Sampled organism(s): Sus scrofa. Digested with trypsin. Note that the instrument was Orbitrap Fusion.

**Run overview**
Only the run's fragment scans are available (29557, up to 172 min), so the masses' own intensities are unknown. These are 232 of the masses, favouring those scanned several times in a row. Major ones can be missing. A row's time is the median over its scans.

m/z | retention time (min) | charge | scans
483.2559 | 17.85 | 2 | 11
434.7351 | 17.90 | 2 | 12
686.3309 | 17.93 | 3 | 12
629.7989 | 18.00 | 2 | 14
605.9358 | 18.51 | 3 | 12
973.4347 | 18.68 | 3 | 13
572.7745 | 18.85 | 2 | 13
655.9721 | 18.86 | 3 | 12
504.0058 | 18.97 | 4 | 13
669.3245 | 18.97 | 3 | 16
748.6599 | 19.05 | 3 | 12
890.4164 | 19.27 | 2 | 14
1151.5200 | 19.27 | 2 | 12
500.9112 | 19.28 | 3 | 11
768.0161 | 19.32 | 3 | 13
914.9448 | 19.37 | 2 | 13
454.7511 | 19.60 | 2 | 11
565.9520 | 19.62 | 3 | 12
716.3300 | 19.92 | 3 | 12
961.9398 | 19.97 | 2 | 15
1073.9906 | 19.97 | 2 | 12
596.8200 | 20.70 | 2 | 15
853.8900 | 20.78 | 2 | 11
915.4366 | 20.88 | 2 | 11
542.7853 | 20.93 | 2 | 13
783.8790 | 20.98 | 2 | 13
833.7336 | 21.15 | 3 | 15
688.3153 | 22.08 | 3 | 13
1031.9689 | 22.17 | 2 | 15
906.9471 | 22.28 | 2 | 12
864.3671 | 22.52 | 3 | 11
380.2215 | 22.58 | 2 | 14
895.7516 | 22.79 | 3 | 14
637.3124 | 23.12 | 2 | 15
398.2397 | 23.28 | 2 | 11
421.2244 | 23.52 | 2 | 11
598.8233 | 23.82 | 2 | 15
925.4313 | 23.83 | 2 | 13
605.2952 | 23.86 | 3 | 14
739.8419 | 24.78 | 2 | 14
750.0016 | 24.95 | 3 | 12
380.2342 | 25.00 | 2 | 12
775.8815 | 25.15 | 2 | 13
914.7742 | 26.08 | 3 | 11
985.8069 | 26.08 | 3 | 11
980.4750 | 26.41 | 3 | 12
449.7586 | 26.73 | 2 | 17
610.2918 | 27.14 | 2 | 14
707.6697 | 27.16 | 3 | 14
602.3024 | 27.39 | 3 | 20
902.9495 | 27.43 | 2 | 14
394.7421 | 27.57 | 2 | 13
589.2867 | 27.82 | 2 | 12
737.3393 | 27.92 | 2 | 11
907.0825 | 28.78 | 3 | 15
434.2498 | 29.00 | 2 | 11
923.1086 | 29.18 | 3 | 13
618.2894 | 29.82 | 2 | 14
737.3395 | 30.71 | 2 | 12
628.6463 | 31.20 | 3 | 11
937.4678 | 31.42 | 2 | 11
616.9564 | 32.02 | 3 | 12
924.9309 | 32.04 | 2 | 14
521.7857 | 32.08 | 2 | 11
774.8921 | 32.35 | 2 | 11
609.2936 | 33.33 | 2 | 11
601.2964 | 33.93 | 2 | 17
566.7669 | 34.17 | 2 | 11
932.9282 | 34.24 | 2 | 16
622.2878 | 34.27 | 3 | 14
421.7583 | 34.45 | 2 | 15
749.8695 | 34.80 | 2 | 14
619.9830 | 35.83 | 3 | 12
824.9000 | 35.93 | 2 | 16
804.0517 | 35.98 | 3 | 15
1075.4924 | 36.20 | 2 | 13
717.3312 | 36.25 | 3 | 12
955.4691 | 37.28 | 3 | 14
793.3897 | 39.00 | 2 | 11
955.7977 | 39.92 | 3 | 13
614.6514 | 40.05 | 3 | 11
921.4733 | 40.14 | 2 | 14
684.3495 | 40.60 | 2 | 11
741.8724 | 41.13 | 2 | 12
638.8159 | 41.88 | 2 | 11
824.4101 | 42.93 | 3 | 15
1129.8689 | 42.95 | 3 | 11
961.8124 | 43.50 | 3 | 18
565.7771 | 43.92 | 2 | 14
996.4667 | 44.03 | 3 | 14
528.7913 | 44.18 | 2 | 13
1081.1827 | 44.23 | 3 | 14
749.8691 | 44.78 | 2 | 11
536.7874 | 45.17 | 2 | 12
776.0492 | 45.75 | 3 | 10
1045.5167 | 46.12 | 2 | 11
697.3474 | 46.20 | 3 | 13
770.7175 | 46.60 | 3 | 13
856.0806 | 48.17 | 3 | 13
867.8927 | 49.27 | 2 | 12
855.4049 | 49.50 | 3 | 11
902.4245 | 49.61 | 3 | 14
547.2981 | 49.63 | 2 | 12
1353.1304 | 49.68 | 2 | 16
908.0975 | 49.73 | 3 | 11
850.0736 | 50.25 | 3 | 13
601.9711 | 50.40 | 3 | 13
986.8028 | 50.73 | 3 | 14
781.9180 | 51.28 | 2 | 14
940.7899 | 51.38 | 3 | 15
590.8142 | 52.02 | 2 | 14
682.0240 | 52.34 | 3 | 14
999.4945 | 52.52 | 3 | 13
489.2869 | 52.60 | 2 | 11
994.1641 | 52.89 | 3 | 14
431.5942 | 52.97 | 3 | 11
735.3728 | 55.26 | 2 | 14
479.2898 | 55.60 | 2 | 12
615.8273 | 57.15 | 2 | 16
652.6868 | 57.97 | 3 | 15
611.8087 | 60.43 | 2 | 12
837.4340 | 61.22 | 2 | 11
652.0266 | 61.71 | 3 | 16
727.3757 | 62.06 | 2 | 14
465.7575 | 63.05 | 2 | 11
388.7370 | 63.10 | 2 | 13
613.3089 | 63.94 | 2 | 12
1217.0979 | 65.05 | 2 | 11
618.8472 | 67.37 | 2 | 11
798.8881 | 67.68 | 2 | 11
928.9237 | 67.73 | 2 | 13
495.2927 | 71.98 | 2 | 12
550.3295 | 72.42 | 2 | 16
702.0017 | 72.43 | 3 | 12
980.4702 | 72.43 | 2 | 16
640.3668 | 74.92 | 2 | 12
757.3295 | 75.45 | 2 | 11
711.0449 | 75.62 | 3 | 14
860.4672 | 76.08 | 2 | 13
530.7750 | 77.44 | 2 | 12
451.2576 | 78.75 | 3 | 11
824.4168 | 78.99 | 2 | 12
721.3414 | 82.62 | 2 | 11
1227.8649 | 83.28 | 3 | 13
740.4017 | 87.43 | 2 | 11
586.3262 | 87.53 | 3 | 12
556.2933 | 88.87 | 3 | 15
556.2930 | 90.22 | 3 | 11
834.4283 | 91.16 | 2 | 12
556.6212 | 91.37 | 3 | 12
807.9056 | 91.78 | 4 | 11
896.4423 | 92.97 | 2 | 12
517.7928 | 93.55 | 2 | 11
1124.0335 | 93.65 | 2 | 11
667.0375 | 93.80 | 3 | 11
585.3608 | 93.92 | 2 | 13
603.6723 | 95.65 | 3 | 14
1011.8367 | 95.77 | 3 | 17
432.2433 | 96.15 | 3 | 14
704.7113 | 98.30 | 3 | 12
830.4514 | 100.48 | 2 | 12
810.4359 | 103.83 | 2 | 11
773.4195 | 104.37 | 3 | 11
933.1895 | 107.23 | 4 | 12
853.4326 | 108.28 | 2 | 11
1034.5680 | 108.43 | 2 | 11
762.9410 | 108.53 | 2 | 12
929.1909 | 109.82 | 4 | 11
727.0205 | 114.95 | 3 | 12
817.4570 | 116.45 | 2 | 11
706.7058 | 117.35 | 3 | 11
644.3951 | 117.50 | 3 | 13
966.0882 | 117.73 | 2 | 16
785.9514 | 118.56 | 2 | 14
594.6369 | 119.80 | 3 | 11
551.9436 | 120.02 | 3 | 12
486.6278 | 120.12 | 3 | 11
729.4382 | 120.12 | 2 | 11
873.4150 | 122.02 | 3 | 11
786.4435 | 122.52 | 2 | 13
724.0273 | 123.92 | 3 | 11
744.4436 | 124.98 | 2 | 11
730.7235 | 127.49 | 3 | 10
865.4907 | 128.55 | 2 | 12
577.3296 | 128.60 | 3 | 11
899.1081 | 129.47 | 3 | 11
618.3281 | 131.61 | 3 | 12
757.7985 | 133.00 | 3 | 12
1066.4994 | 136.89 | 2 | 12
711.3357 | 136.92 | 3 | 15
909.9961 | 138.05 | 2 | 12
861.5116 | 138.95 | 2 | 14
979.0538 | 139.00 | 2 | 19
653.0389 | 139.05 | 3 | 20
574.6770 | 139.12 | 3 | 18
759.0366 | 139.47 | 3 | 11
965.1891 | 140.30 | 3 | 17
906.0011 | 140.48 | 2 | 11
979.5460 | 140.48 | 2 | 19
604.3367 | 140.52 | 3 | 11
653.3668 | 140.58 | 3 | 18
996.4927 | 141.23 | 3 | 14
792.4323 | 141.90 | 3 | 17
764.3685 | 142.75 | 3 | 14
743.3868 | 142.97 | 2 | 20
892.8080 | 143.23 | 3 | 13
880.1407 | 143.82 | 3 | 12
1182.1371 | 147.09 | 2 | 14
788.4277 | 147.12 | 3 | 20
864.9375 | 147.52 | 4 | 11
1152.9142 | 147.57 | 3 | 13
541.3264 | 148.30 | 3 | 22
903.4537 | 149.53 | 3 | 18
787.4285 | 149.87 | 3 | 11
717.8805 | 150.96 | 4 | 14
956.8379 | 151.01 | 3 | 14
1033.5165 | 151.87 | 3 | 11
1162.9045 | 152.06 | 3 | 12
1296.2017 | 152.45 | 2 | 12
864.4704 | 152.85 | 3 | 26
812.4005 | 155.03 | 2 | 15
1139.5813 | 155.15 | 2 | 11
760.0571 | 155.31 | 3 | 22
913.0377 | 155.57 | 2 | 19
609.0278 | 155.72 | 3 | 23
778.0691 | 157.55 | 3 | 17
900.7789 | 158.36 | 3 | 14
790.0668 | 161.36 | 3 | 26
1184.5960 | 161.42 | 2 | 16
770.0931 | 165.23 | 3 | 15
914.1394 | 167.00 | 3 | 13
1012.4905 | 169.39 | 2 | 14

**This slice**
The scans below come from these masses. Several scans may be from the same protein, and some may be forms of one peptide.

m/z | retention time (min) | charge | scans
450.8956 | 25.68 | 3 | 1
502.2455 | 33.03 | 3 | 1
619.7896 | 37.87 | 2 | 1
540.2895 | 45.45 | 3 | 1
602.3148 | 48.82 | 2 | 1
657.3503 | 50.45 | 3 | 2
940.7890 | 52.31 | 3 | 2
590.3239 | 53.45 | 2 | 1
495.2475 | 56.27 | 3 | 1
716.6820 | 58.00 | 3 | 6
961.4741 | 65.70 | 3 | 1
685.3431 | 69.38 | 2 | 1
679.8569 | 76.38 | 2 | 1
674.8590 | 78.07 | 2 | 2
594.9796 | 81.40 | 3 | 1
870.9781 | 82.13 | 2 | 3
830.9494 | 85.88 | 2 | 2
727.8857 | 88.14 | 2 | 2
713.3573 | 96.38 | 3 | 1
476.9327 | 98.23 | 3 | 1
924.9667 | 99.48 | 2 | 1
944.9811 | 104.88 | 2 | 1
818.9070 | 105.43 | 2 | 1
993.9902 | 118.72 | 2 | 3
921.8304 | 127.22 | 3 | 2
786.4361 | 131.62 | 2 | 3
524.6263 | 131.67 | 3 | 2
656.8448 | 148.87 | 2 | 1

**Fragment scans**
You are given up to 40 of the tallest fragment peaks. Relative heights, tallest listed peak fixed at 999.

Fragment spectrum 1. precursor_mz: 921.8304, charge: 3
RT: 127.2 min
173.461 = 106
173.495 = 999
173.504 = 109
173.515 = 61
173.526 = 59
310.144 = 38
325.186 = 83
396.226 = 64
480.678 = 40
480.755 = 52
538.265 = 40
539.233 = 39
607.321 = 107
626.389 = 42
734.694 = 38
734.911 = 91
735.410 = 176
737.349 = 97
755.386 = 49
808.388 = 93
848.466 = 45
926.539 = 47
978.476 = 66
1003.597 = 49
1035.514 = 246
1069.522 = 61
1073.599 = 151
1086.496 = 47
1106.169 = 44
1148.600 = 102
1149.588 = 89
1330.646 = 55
Fragment ions:
m/z 310.144: y2
m/z 737.349: y6
m/z 808.388: y7
m/z 1035.514: y10
m/z 1148.600: y11
m/z 1073.599: b11
m/z 734.911: b15^2
m/z 325.186: int(PIN)
m/z 396.226: int(APIN)
Possible sequences:
1. KLAYVAAGDLAPINAFIGGLAAQEVM(diox)K | 40%
2. something else | 60%
Protein: Ubiquitin-like modifier-activating enzyme 1 (UBA1, A0A5K1U589), if the peptide is right

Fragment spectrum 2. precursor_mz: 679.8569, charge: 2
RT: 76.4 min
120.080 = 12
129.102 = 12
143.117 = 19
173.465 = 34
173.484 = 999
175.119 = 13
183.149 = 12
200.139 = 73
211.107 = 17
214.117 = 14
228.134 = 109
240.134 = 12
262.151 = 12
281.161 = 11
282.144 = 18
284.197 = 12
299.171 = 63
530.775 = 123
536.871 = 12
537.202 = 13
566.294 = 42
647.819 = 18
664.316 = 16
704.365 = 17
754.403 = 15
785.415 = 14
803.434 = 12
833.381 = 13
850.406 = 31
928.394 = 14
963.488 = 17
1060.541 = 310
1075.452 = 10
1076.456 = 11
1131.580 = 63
Fragment ions:
m/z 175.119: y1
m/z 262.151: y2
m/z 850.406: y6
m/z 963.488: y7
m/z 1060.541: y8
m/z 530.775: y8^2
m/z 1131.580: y9
m/z 566.294: y9^2
m/z 228.134: b2
m/z 299.171: b3
m/z 833.381: y6-17
m/z 211.107: b2-17
m/z 281.161: b3-18
m/z 282.144: b3-17
m/z 200.139: a2
Possible sequences:
1. NLAPIW(diox)EQLSR | 60%
2. something else | 40%
Protein: Thioredoxin domain-containing protein 5 (A0A8D1RMH6), if the peptide is right

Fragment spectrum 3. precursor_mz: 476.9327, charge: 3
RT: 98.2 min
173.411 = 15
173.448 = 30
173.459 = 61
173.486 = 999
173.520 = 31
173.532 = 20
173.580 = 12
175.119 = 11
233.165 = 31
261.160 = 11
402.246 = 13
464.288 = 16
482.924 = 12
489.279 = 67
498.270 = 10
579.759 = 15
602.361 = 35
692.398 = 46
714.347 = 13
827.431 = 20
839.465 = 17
Fragment ions:
m/z 175.119: y1
m/z 402.246: y3
m/z 489.279: y4
m/z 602.361: y5
m/z 464.288: b5
m/z 827.431: b8
Possible sequences:
1. IPPGVFSELSNLR | 90%
Protein: Podocan (PODN, A0A8D1Y9A2)

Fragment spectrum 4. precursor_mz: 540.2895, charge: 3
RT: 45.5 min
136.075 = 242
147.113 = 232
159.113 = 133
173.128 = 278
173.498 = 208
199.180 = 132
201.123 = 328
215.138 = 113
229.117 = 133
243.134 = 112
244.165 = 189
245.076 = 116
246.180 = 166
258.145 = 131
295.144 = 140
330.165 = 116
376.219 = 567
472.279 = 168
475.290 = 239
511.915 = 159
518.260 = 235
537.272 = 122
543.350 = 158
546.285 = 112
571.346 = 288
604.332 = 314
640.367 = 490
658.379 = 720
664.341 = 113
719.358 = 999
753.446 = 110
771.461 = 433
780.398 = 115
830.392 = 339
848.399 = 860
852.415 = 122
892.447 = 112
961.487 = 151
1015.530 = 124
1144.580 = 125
Fragment ions:
m/z 147.113: y1
m/z 376.219: y3
m/z 475.290: y4
m/z 604.332: y5
m/z 719.358: y6
m/z 848.399: y7
m/z 961.487: y8
m/z 472.279: b4
m/z 571.346: b5
m/z 658.379: b6
m/z 771.461: b7
m/z 1015.530: b9
m/z 1144.580: b10
m/z 258.145: y2-17
m/z 830.392: y7-18
m/z 640.367: b6-18
m/z 753.446: b7-18
m/z 664.341: b12-17^2
m/z 543.350: a5
m/z 173.128: int(SL-28)
m/z 201.123: int(SL)
m/z 215.138: int(IT)
m/z 229.117: int(EV)
m/z 243.134: int(LE)
m/z 245.076: int(ED)
m/z 330.165: int(TEV)
Possible sequences:
1. KITEVSLEDEVTQK | 99%
Protein: A kinase-anchoring proteins AKAP-5 and AKAP-12 calmodulin (CaM)-binding domain-containing protein (A0A4X1VRB0)

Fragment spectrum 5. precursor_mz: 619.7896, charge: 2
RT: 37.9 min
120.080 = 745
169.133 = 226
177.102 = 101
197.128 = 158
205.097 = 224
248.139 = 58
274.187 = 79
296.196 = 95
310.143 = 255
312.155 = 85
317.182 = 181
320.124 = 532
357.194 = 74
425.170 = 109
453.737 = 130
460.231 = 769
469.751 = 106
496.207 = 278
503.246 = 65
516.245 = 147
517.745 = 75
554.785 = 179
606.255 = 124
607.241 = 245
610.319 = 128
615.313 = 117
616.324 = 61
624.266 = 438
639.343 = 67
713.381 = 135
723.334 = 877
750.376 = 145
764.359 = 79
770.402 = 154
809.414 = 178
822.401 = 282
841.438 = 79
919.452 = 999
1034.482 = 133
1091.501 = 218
Fragment ions:
m/z 310.143: y2
m/z 425.170: y3
m/z 496.207: y4
m/z 624.266: y5
m/z 723.334: y6
m/z 822.401: y7
m/z 919.452: y8
m/z 460.231: y8^2
m/z 1034.482: y9
m/z 517.745: y9^2
m/z 1091.501: y10
m/z 205.097: b2
m/z 320.124: b3
m/z 516.245: b5
m/z 615.313: b6
m/z 606.255: y5-18
m/z 607.241: y5-17
m/z 177.102: a2
m/z 169.133: int(PV-28)
m/z 197.128: int(PV)
m/z 296.196: int(PVV)
m/z 312.155: int(DPV)
m/z 610.319: int(PVVQAD)
m/z 120.080: immonium F
Possible sequences:
1. FGDPVVQADM(diox)K | 90%
Protein: Heat shock 70 kDa protein 1B (HSPA1B, Q6S4N2)

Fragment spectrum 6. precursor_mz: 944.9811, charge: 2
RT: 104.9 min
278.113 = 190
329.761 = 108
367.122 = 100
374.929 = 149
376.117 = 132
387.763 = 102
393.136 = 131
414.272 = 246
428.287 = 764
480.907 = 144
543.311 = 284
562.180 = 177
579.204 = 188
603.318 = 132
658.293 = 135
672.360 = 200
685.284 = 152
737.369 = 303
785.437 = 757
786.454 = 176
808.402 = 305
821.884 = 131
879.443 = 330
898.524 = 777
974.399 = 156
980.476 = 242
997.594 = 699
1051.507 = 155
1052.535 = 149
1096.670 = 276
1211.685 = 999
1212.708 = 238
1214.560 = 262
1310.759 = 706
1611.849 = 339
Fragment ions:
m/z 428.287: y4
m/z 543.311: y5
m/z 672.360: y6
m/z 785.437: y7
m/z 898.524: y8
m/z 997.594: y9
m/z 1096.670: y10
m/z 1211.685: y11
m/z 1310.759: y12
m/z 1611.849: y15
m/z 278.113: b2
m/z 393.136: b3
m/z 579.204: b5
m/z 376.117: b3-17
m/z 562.180: b5-17
m/z 974.399: b9-17
Possible sequences:
1. YNDGEVDVVILEDPLAK | 99%
Protein: Diamine oxidase [copper-containing] (AOC1, Q9TRC7)

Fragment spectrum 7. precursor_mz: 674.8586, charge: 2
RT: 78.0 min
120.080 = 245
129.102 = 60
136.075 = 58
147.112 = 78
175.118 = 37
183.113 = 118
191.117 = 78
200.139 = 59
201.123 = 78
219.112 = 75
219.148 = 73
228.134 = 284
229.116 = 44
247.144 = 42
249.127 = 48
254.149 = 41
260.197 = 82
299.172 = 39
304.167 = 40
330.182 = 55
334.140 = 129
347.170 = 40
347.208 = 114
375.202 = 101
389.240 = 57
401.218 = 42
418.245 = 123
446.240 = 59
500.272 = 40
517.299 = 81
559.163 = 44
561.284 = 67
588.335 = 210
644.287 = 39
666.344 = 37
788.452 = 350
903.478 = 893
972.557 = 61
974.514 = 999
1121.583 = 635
Fragment ions:
m/z 147.112: y1
m/z 260.197: y2
m/z 389.240: y3
m/z 517.299: y4
m/z 588.335: y5
m/z 788.452: y7
m/z 903.478: y8
m/z 974.514: y9
m/z 1121.583: y10
m/z 228.134: b3
m/z 375.202: b4
m/z 446.240: b5
m/z 129.102: y1-18
m/z 500.272: y4-17
m/z 200.139: a3
m/z 347.208: a4
m/z 418.245: a5
m/z 666.344: precursor-17^2
m/z 183.113: int(LS-18)
m/z 191.117: int(FA-28)
m/z 201.123: int(LS)
m/z 219.112: int(FA)
m/z 219.148: int(VF-28)
m/z 229.116: int(DL)
m/z 247.144: int(VF)
m/z 304.167: int(GVF)
m/z 334.140: int(FAD)
m/z 120.080: immonium F
Possible sequences:
1. AGVFADLSAQELK | 99%
Protein: Diamine oxidase [copper-containing] (AOC1, Q9TRC7)

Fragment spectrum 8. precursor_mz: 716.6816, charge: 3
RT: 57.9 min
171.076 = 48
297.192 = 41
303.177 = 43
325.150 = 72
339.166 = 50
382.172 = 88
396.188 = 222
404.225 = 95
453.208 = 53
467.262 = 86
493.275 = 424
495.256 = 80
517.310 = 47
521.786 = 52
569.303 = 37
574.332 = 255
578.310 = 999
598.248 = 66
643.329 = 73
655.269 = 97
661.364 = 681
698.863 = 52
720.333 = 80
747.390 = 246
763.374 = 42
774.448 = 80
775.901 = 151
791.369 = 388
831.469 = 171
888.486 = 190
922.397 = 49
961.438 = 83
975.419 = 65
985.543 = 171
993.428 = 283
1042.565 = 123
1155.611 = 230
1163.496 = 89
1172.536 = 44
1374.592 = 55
Fragment ions: none
Possible sequences: no reliable match

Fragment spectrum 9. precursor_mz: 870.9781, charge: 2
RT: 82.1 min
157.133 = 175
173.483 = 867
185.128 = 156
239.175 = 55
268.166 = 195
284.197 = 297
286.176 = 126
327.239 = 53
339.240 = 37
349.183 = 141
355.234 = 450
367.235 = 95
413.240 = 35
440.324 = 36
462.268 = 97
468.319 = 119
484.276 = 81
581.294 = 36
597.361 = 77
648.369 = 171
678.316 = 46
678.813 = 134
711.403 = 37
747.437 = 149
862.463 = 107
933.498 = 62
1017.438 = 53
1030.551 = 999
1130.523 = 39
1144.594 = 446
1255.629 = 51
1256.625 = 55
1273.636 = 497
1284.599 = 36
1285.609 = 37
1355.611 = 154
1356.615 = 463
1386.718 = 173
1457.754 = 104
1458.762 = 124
Fragment ions:
m/z 349.183: y3
m/z 462.268: y4
m/z 648.369: y6
m/z 747.437: y7
m/z 862.463: y8
m/z 933.498: y9
m/z 1030.551: y10
m/z 1144.594: y11
m/z 1273.636: y12
m/z 1386.718: y13
m/z 1457.754: y14
m/z 185.128: b2
m/z 284.197: b3
m/z 355.234: b4
m/z 468.319: b5
m/z 597.361: b6
m/z 711.403: b7
m/z 1255.629: y12-18
m/z 157.133: a2
m/z 327.239: a4
m/z 440.324: a5
m/z 268.166: int(VSV-18)
m/z 286.176: int(VSV)
m/z 413.240: int(VAIE)
m/z 1256.625: y12-18 M+1
m/z 1458.762: y14 M+1
Possible sequences:
1. AIVAIENPADVSVISSR | 99%
Protein: Small ribosomal subunit protein uS2 (RPSA, Q4GWZ2)

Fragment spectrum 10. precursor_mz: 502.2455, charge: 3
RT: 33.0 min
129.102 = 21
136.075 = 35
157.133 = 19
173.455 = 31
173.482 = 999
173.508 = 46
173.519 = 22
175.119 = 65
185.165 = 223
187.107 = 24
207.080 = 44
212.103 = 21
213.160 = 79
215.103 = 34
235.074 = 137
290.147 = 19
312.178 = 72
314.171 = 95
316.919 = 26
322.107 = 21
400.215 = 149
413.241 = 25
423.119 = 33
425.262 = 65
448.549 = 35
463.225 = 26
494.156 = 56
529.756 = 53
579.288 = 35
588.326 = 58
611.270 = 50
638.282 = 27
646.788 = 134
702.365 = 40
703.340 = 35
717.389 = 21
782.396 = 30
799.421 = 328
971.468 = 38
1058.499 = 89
Fragment ions:
m/z 175.119: y1
m/z 312.178: y2
m/z 425.262: y3
m/z 588.326: y4
m/z 702.365: y5
m/z 799.421: y6
m/z 400.215: y6^2
m/z 971.468: y8
m/z 1058.499: y9
m/z 529.756: y9^2
m/z 611.270: y10^2
m/z 646.788: y11^2
m/z 213.160: b2
m/z 782.396: y6-17
m/z 185.165: a2
m/z 207.080: int(AM(diox)-28)
m/z 212.103: int(PN)
m/z 235.074: int(AM(diox))
m/z 322.107: int(AM(diox)S)
m/z 423.119: int(M(diox)SGD)
m/z 136.075: immonium Y
Possible sequences:
1. VLAM(diox)SGDPNYLHR | 90%
Protein: Serine/threonine-protein phosphatase 2A 65 kDa regulatory subunit A alpha isoform (PPP2R1A, P54612)

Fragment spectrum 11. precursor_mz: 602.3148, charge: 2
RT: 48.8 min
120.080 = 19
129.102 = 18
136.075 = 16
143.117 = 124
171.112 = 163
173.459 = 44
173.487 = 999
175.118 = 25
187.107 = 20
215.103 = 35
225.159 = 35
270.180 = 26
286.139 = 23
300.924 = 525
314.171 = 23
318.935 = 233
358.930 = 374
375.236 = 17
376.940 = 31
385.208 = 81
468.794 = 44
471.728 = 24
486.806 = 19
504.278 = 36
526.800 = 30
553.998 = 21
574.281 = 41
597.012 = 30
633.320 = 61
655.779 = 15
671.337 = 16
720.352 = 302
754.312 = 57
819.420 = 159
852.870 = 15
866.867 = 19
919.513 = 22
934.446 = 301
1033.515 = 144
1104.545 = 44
Fragment ions:
m/z 175.118: y1
m/z 375.236: y3
m/z 504.278: y4
m/z 633.320: y5
m/z 720.352: y6
m/z 819.420: y7
m/z 934.446: y8
m/z 1033.515: y9
m/z 1104.545: y10
m/z 171.112: b2
m/z 270.180: b3
m/z 385.208: b4
m/z 143.117: a2
m/z 286.139: int(AVD)
m/z 314.171: int(VDV)
Possible sequences:
1. VAVDVSEELSR | 99%
Protein: A kinase-anchoring proteins AKAP-5 and AKAP-12 calmodulin (CaM)-binding domain-containing protein (A0A4X1VRB0)

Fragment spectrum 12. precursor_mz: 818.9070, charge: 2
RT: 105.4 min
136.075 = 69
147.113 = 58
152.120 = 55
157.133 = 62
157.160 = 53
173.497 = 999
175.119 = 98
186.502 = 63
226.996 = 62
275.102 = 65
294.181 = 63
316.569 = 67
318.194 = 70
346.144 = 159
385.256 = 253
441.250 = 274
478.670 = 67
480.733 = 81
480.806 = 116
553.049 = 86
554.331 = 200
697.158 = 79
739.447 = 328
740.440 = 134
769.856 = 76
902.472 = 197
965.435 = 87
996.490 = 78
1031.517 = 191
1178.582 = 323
Fragment ions:
m/z 175.119: y1
m/z 385.256: y3
m/z 739.447: y7
m/z 902.472: y8
m/z 1031.517: y9
m/z 1178.582: y10
m/z 346.144: b3
m/z 157.133: a2
Possible sequences:
1. ALC(cm)LFEM(diox)PTGVPLR | 90%
Protein: Diamine oxidase [copper-containing] (AOC1, Q9TRC7)

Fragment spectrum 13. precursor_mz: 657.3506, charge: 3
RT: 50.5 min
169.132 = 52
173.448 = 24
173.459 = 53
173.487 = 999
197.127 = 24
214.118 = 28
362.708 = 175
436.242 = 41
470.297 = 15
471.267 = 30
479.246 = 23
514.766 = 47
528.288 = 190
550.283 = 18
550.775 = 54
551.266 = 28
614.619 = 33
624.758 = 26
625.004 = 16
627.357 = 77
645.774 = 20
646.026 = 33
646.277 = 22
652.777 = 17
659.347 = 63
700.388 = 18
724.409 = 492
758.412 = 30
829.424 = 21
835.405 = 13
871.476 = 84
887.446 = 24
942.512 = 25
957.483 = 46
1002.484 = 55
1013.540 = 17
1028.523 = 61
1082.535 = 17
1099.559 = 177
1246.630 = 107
Fragment ions:
m/z 471.267: y5
m/z 528.288: y6
m/z 627.357: y7
m/z 724.409: y8
m/z 362.708: y8^2
m/z 871.476: y9
m/z 436.242: y9^2
m/z 942.512: y10
m/z 1013.540: y11
m/z 470.297: b4
m/z 700.388: b6
m/z 829.424: b7
m/z 957.483: b8
m/z 479.246: b8^2
m/z 1028.523: b9
m/z 514.766: b9^2
m/z 1099.559: b10
m/z 550.283: b10^2
m/z 1246.630: b11
m/z 1082.535: b10-17
m/z 169.132: int(PV-28)
m/z 197.127: int(PV)
m/z 214.118: int(VGG)
Possible sequences:
1. KVLETEEQAAFPVGGAAPR | 99%
Protein: Amine oxidase (A0A480YBM4)

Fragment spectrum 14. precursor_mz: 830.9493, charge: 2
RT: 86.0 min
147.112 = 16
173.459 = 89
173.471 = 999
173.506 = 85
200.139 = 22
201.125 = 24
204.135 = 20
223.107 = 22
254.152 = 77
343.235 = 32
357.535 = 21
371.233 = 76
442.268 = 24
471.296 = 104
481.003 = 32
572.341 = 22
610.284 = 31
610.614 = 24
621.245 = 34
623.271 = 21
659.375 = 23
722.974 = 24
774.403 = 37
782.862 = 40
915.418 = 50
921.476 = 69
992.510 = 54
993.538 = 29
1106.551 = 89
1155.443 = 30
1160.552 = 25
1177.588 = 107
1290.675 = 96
Fragment ions:
m/z 147.112: y1
m/z 471.296: y4
m/z 572.341: y5
m/z 659.375: y6
m/z 774.403: y7
m/z 921.476: y8
m/z 992.510: y9
m/z 1106.551: y10
m/z 1177.588: y11
m/z 1290.675: y12
m/z 201.125: b2
m/z 371.233: b4
m/z 1160.552: y11-17
m/z 254.152: b3-18
m/z 343.235: a4
Possible sequences:
1. ISAVLANAFDSTPNLK | 99%
Protein: Podocan (PODN, A0A8D1Y9A2)

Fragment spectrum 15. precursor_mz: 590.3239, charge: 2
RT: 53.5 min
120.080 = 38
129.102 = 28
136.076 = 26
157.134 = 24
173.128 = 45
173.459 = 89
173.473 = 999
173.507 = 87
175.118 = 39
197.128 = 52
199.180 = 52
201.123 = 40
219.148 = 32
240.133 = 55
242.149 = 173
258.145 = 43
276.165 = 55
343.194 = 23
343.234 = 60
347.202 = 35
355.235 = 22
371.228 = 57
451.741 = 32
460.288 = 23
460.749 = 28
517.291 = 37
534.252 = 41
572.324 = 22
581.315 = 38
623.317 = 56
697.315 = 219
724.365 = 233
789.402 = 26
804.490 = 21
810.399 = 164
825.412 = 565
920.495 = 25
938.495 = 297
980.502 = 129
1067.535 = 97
Fragment ions:
m/z 175.118: y1
m/z 276.165: y2
m/z 347.202: y3
m/z 460.288: y4
m/z 623.317: y5
m/z 724.365: y6
m/z 825.412: y7
m/z 938.495: y8
m/z 242.149: b3
m/z 355.235: b4
m/z 920.495: y8-18
m/z 460.749: y8-18^2
m/z 517.291: y9-18^2
m/z 581.315: precursor-18^2
Possible sequences:
1. GAILTTM(diox)LATR | 90%
Protein: Calcium/calmodulin-dependent protein kinase type II subunit delta (CAMK2D, Q95266)

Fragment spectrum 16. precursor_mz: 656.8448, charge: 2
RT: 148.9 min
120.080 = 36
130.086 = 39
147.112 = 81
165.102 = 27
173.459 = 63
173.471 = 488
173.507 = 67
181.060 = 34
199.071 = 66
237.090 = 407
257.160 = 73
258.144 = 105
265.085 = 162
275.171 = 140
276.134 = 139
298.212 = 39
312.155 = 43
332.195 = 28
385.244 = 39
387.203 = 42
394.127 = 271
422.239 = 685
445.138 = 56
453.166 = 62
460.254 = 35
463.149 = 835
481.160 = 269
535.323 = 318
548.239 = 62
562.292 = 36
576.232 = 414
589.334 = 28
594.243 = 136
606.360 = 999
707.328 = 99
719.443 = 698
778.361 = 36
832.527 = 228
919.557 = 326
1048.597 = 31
Fragment ions:
m/z 147.112: y1
m/z 275.171: y2
m/z 422.239: y3
m/z 535.323: y4
m/z 606.360: y5
m/z 719.443: y6
m/z 832.527: y7
m/z 919.557: y8
m/z 1048.597: y9
m/z 265.085: b2
m/z 394.127: b3
m/z 481.160: b4
m/z 594.243: b5
m/z 707.328: b6
m/z 778.361: b7
m/z 130.086: y1-17
m/z 257.160: y2-18
m/z 258.144: y2-17
m/z 589.334: y5-17
m/z 463.149: b4-18
m/z 576.232: b5-18
m/z 237.090: a2
m/z 453.166: a4
m/z 276.134: int(FQ)
m/z 298.212: int(LIA)
m/z 332.195: int(AIF)
m/z 385.244: int(SLIA)
m/z 460.254: int(AIFQ)
m/z 120.080: immonium F
Possible sequences:
1. C(triox)IESLIAIFQK | 85%
2. something else | 15%
Protein: Protein S100-A11 (S100A11, P31950)

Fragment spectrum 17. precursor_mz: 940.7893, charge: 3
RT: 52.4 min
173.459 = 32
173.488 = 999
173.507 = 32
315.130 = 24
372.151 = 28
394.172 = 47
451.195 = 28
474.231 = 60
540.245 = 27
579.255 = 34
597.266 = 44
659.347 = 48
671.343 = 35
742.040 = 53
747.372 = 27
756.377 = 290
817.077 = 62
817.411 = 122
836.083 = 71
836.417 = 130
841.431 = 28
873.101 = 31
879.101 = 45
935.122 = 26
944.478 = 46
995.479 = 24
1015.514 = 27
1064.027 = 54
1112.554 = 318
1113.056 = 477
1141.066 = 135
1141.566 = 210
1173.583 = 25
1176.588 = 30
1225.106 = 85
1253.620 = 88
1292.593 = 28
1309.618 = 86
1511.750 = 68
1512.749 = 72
Fragment ions: none
Possible sequences: no confident match

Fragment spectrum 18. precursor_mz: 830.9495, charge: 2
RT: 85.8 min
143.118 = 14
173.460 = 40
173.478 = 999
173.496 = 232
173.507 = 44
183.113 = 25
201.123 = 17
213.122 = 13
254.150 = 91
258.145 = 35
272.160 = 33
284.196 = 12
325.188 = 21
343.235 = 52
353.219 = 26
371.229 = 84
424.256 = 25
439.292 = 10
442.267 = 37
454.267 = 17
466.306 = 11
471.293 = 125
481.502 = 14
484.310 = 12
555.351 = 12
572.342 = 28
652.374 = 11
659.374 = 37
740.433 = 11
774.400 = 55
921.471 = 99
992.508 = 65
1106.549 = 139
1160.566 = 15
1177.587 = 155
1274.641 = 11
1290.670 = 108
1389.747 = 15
The same precursor as scan 14 and at about the same time. The peaks in common include scan 14's y5, y6, y7, y8, y9, y10, y11 and y12.
Fragment ions:
m/z 471.293: y4
m/z 572.342: y5
m/z 659.374: y6
m/z 774.400: y7
m/z 921.471: y8
m/z 992.508: y9
m/z 1106.549: y10
m/z 1177.587: y11
m/z 1290.670: y12
m/z 1389.747: y13
m/z 201.123: b2
m/z 272.160: b3
m/z 371.229: b4
m/z 484.310: b5
m/z 555.351: b6
m/z 740.433: b8
m/z 454.267: y4-17
m/z 1160.566: y11-17
m/z 183.113: b2-18
m/z 254.150: b3-18
m/z 353.219: b4-18
m/z 466.306: b5-18
m/z 652.374: b7-17
m/z 343.235: a4
m/z 258.145: int(SAV)
m/z 284.196: int(AVL)
m/z 325.188: int(PNL)
Possible sequences:
1. ISAVLANAFDSTPNLK | 99%
Protein: Podocan (PODN, A0A8D1Y9A2)

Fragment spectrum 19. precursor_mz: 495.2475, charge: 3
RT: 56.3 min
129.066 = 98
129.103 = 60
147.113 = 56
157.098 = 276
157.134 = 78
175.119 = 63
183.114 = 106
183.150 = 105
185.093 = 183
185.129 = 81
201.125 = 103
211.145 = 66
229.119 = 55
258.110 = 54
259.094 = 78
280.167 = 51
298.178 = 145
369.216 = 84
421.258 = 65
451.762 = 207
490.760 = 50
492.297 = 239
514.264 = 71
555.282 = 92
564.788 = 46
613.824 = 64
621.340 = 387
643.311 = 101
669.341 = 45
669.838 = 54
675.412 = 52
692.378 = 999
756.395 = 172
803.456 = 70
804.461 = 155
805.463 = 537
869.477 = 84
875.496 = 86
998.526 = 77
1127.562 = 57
Fragment ions:
m/z 147.113: y1
m/z 514.264: y4
m/z 643.311: y5
m/z 756.395: y6
m/z 869.477: y7
m/z 998.526: y8
m/z 1127.562: y9
m/z 613.824: y10^2
m/z 129.066: b2
m/z 258.110: b3
m/z 129.103: y1-18
m/z 490.760: y8-18^2
m/z 555.282: y9-18^2
m/z 669.341: y11-18^2
m/z 669.838: y11-17^2
Possible sequences:
1. GAEVEEILEHTEK | 99%
Protein: A kinase-anchoring proteins AKAP-5 and AKAP-12 calmodulin (CaM)-binding domain-containing protein (A0A4X1VRB0)

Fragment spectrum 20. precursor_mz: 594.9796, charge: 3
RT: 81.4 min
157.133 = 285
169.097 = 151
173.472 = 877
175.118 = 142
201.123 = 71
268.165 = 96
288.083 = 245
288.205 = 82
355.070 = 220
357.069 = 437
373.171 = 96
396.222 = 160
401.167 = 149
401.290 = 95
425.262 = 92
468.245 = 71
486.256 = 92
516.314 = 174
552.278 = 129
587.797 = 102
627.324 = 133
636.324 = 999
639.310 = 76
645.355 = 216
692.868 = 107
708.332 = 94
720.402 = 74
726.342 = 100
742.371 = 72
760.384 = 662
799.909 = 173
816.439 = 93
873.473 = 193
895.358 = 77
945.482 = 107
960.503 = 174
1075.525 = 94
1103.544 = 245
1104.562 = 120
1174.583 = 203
Fragment ions:
m/z 175.118: y1
m/z 288.205: y2
m/z 401.290: y3
m/z 516.314: y4
m/z 645.355: y5
m/z 760.384: y6
m/z 873.473: y7
m/z 960.503: y8
m/z 1075.525: y9
m/z 799.909: y14^2
m/z 742.371: y6-18
m/z 157.133: a2
m/z 268.165: int(PAV)
m/z 396.222: int(PAVQ)
m/z 639.310: int(PAVQQD)
Possible sequences:
1. ALPAVQQDSLDEDLIR | 99%
Protein: Ubiquitin-like modifier-activating enzyme 1 (UBA1, A0A5K1U589)

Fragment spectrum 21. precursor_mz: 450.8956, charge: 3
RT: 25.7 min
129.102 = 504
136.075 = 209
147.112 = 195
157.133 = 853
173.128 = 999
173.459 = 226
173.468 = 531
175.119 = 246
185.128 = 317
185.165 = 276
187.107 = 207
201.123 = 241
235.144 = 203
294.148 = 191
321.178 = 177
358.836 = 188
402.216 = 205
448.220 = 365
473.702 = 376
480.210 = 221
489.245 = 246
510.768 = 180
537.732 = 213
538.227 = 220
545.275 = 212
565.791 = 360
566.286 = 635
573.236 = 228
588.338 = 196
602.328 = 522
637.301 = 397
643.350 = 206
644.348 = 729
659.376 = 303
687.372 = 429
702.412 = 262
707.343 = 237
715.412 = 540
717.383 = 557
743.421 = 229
Fragment ions:
m/z 147.112: y1
m/z 294.148: y2
m/z 480.210: y4
m/z 707.343: y6
m/z 448.220: b4
m/z 545.275: b5
m/z 644.348: b6
m/z 743.421: b7
m/z 129.102: y1-18
m/z 715.412: a7
Possible sequences:
1. KFGDPVVQADM(ox)K | 99%
Protein: Heat shock 70 kDa protein 1B (HSPA1B, Q6S4N2)

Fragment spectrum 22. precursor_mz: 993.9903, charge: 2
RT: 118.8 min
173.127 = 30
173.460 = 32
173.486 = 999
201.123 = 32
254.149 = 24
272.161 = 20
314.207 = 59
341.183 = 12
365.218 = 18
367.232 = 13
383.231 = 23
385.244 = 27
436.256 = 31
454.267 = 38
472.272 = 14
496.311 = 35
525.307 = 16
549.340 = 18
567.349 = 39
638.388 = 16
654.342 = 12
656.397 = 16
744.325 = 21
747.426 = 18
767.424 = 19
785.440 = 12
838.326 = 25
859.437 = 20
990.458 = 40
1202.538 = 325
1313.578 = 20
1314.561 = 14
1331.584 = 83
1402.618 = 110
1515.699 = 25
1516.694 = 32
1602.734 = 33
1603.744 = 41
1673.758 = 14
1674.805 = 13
Fragment ions:
m/z 365.218: y3
m/z 744.325: y6
m/z 990.458: y8
m/z 1202.538: y10
m/z 1331.584: y11
m/z 1402.618: y12
m/z 1515.699: y13
m/z 1602.734: y14
m/z 1673.758: y15
m/z 201.123: b2
m/z 314.207: b3
m/z 385.244: b4
m/z 472.272: b5
m/z 656.397: b7
m/z 785.440: b8
m/z 1313.578: y11-18
m/z 1314.561: y11-17
m/z 367.232: b4-18
m/z 454.267: b5-18
m/z 567.349: b6-18
m/z 638.388: b7-18
m/z 767.424: b8-18
m/z 173.127: a2
m/z 254.149: int(LAS-18)
m/z 272.161: int(LAS)
m/z 1516.694: y13 M+1
m/z 1603.744: y14 M+1
Possible sequences:
1. SLLASLAEPDFVM(diox)TDFAK | 85%
2. something else | 15%
Protein: Ubiquitin-like modifier-activating enzyme 1 (UBA1, A0A5K1U589)

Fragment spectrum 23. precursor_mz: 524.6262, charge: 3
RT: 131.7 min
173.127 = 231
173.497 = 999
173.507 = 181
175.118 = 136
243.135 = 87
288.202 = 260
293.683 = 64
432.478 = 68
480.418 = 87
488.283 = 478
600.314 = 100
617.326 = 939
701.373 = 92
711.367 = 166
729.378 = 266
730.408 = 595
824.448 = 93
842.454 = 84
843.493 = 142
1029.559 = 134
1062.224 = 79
Fragment ions:
m/z 175.118: y1
m/z 288.202: y2
m/z 488.283: y4
m/z 617.326: y5
m/z 730.408: y6
m/z 843.493: y7
m/z 1029.559: y9
m/z 729.378: b7
m/z 842.454: b8
m/z 711.367: b7-18
m/z 824.448: b8-18
m/z 173.127: a2
m/z 243.135: int(EI)
Possible sequences:
1. SLQTLGEIIEAELR | 99%
Protein: Phenylalanine--tRNA ligase alpha subunit (FARSA, A0A8D1XVD5)

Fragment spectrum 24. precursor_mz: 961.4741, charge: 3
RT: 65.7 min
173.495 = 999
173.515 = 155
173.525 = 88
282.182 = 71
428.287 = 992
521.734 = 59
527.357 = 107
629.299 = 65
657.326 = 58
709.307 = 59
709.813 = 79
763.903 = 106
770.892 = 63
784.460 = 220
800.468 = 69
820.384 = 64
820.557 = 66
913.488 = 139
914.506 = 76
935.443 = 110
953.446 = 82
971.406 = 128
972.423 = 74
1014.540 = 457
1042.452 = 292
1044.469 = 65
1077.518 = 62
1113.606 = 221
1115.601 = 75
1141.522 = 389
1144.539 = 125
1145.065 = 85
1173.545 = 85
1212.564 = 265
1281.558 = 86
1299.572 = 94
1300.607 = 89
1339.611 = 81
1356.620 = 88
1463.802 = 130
Fragment ions:
m/z 428.287: y4
m/z 527.357: y5
m/z 784.460: y8
m/z 913.488: y9
m/z 1014.540: y10
m/z 1113.606: y11
m/z 763.903: y15^2
m/z 971.406: b8
m/z 1042.452: b9
m/z 521.734: b9^2
m/z 1141.522: b10
m/z 1212.564: b11
m/z 1299.572: b12
m/z 1356.620: b13
m/z 1281.558: b12-18
m/z 282.182: int(PAL)
Possible sequences:
1. IM(diox)EIHEDAAVASGPTSQVTEGEAVPALK | 35%
2. something else | 65%
Protein: A kinase-anchoring proteins AKAP-5 and AKAP-12 calmodulin (CaM)-binding domain-containing protein (A0A4X1VRB0), if the peptide is right

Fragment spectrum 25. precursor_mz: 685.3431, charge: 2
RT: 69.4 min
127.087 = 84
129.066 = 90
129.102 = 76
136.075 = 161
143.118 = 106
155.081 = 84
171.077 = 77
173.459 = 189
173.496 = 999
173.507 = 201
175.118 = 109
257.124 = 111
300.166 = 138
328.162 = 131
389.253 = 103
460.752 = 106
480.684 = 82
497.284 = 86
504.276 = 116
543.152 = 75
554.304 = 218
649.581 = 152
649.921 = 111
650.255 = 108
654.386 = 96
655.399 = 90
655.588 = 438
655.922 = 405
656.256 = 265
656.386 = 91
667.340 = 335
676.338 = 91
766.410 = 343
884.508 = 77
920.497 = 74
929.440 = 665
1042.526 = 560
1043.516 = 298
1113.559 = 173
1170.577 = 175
Fragment ions:
m/z 175.118: y1
m/z 389.253: y3
m/z 504.276: y4
m/z 667.340: y5
m/z 766.410: y6
m/z 929.440: y7
m/z 1042.526: y8
m/z 1113.559: y9
m/z 1170.577: y10
m/z 129.066: b2
m/z 257.124: b4
m/z 328.162: b5
m/z 300.166: a5
m/z 676.338: precursor-18^2
m/z 136.075: immonium Y
Possible sequences:
1. GAAGALM(diox)VYDITR | 90%
Protein: Ras-related protein Rab-14 (RAB14, Q52NJ6)

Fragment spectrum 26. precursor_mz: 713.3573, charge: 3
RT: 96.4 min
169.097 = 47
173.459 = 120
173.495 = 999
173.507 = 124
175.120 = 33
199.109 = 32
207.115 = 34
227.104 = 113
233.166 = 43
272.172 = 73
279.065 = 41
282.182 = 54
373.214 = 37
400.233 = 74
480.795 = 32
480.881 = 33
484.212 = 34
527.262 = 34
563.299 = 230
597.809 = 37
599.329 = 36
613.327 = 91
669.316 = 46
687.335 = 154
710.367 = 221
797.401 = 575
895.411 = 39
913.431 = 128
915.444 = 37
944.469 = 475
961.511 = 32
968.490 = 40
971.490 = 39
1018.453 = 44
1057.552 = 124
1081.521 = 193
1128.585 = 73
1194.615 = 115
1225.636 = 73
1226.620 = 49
Fragment ions:
m/z 175.120: y1
m/z 272.172: y2
m/z 400.233: y3
m/z 563.299: y4
m/z 710.367: y5
m/z 797.401: y6
m/z 944.469: y7
m/z 1057.552: y8
m/z 1128.585: y9
m/z 1225.636: y10
m/z 613.327: y10^2
m/z 687.335: b7
m/z 913.431: b9
m/z 1081.521: b11
m/z 1194.615: b12
m/z 597.809: b12^2
m/z 169.097: b2-17
m/z 199.109: int(PE-28)
m/z 227.104: int(PE)
m/z 282.182: int(PAL)
Possible sequences:
1. GKDGESLPEPALFSFYQPR | 99%
Protein: Diamine oxidase [copper-containing] (AOC1, Q9TRC7)

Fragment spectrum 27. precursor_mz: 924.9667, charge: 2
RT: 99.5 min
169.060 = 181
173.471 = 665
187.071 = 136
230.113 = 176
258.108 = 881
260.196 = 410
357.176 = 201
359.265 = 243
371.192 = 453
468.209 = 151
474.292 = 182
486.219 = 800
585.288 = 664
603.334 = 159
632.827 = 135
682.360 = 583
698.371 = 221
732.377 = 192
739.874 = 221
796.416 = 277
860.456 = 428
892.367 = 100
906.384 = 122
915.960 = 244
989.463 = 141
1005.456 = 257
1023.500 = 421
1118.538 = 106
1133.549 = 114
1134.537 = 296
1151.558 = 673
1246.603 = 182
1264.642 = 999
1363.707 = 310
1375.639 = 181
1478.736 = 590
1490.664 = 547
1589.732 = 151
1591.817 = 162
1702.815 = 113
Fragment ions: none
Possible sequences: none found

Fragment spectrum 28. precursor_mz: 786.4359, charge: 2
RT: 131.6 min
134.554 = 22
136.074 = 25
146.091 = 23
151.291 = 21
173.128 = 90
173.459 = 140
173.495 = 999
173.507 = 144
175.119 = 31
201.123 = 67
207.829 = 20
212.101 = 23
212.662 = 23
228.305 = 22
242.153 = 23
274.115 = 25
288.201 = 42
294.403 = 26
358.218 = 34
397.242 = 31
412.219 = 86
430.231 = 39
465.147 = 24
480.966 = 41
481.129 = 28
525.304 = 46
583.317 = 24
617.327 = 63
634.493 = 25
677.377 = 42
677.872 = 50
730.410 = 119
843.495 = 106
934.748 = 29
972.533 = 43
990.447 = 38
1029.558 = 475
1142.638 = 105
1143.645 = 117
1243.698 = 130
The same neutral mass as scan 23, at another charge and at about the same time. Shared peaks include that scan's y1, y2, y5, y6, y7 and y9.
Fragment ions:
m/z 175.119: y1
m/z 288.201: y2
m/z 617.327: y5
m/z 730.410: y6
m/z 843.495: y7
m/z 972.533: y8
m/z 1029.558: y9
m/z 1142.638: y10
m/z 1243.698: y11
m/z 201.123: b2
m/z 430.231: b4
m/z 677.377: y12-18^2
m/z 677.872: y12-17^2
m/z 412.219: b4-18
m/z 525.304: b5-18
m/z 583.317: b6-17
m/z 173.128: a2
m/z 1143.645: y10 M+1
Possible sequences:
1. SLQTLGEIIEAELR | 99%
Protein: Phenylalanine--tRNA ligase alpha subunit (FARSA, A0A8D1XVD5)

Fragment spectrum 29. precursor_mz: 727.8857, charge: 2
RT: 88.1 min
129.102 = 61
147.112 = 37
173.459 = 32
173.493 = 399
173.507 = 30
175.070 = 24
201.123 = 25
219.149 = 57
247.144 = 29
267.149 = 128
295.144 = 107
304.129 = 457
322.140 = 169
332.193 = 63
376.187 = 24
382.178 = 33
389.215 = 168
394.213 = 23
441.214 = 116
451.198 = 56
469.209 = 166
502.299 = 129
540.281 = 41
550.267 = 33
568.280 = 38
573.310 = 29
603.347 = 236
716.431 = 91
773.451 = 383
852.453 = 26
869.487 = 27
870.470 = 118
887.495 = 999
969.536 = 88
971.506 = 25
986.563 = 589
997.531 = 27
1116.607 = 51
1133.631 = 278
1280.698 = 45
Fragment ions:
m/z 147.112: y1
m/z 332.193: y3
m/z 389.215: y4
m/z 502.299: y5
m/z 603.347: y6
m/z 716.431: y7
m/z 773.451: y8
m/z 887.495: y9
m/z 986.563: y10
m/z 1133.631: y11
m/z 1280.698: y12
m/z 175.070: b2
m/z 322.140: b3
m/z 469.209: b4
m/z 568.280: b5
m/z 129.102: y1-18
m/z 869.487: y9-18
m/z 870.470: y9-17
m/z 969.536: y10-17
m/z 1116.607: y11-17
m/z 304.129: b3-18
m/z 451.198: b4-18
m/z 550.267: b5-18
m/z 441.214: a4
m/z 540.281: a5
m/z 219.149: int(FV-28)
m/z 247.144: int(FV)
m/z 267.149: int(FF-28)
m/z 295.144: int(FF)
m/z 382.178: int(SFF)
m/z 394.213: int(FFV)
Possible sequences:
1. SSFFVNGLTLGGQK | 99%
Protein: Profilin (PFN1, F1RFY1)

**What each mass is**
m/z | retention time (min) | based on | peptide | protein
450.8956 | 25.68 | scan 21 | KFGDPVVQADM(ox)K | HSPA1B
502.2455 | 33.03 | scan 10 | VLAM(diox)SGDPNYLHR | PPP2R1A
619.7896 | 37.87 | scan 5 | FGDPVVQADM(diox)K | HSPA1B
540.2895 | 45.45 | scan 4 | KITEVSLEDEVTQK | A kinase-anchoring proteins AKAP-5 and AKAP-12 calmodulin (CaM)-binding domain-containing protein (A0A4X1VRB0)
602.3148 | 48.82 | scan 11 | VAVDVSEELSR | A kinase-anchoring proteins AKAP-5 and AKAP-12 calmodulin (CaM)-binding domain-containing protein (A0A4X1VRB0)
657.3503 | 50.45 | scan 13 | KVLETEEQAAFPVGGAAPR | Amine oxidase (A0A480YBM4)
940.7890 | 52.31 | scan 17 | unlabelled | -
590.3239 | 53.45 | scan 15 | GAILTTM(diox)LATR | CAMK2D
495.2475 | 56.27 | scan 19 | GAEVEEILEHTEK | A kinase-anchoring proteins AKAP-5 and AKAP-12 calmodulin (CaM)-binding domain-containing protein (A0A4X1VRB0)
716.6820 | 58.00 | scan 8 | unlabelled | -
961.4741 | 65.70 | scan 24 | IM(diox)EIHEDAAVASGPTSQVTEGEAVPALK (only a guess) | A kinase-anchoring proteins AKAP-5 and AKAP-12 calmodulin (CaM)-binding domain-containing protein (A0A4X1VRB0), if the peptide is right
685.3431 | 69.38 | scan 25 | GAAGALM(diox)VYDITR | RAB14
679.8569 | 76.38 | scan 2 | NLAPIW(diox)EQLSR (uncertain) | Thioredoxin domain-containing protein 5 (A0A8D1RMH6), if the peptide is right
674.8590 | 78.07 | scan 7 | AGVFADLSAQELK | AOC1
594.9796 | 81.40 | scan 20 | ALPAVQQDSLDEDLIR | UBA1
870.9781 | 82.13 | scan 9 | AIVAIENPADVSVISSR | RPSA
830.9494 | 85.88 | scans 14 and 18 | ISAVLANAFDSTPNLK | PODN
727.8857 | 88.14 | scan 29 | SSFFVNGLTLGGQK | PFN1
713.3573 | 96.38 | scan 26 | GKDGESLPEPALFSFYQPR | AOC1
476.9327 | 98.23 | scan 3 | IPPGVFSELSNLR | PODN
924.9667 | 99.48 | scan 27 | unlabelled | -
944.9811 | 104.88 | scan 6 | YNDGEVDVVILEDPLAK | AOC1
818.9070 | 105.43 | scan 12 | ALC(cm)LFEM(diox)PTGVPLR | AOC1
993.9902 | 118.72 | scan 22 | SLLASLAEPDFVM(diox)TDFAK | UBA1
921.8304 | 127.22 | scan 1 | KLAYVAAGDLAPINAFIGGLAAQEVM(diox)K (only a guess) | UBA1, if the peptide is right
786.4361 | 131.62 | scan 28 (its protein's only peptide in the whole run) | SLQTLGEIIEAELR | FARSA (rests on one peptide)
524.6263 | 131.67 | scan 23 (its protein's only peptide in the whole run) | SLQTLGEIIEAELR | FARSA (rests on one peptide)
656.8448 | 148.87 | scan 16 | C(triox)IESLIAIFQK | S100A11

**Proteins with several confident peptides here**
- Scans 3, 14 and 18: 2 peptides of Podocan (PODN, A0A8D1Y9A2). These scans cover residues 738-750 and 1019-1034 of its 1097 residues.
- Scans 4, 11 and 19: 3 peptides of A kinase-anchoring proteins AKAP-5 and AKAP-12 calmodulin (CaM)-binding domain-containing protein (A0A4X1VRB0). These scans cover residues 825-835, 1173-1185 and 1235-1248 of its 1690 residues. Scan 24 may belong here too.
- Scans 5 and 21: 2 peptides of Heat shock 70 kDa protein 1B (HSPA1B, Q6S4N2). These scans cover residues 77-88 of its 641 residues.
- Scans 6, 7, 12 and 26: 4 peptides of Diamine oxidase [copper-containing] (AOC1, Q9TRC7). These scans cover residues 35-47, 258-293 and 418-431 of its 755 residues.
- Scans 20 and 22: 2 peptides of Ubiquitin-like modifier-activating enzyme 1 (UBA1, A0A5K1U589). These scans cover residues 328-345 and 392-407 of its 1081 residues. Scan 1 may belong here too.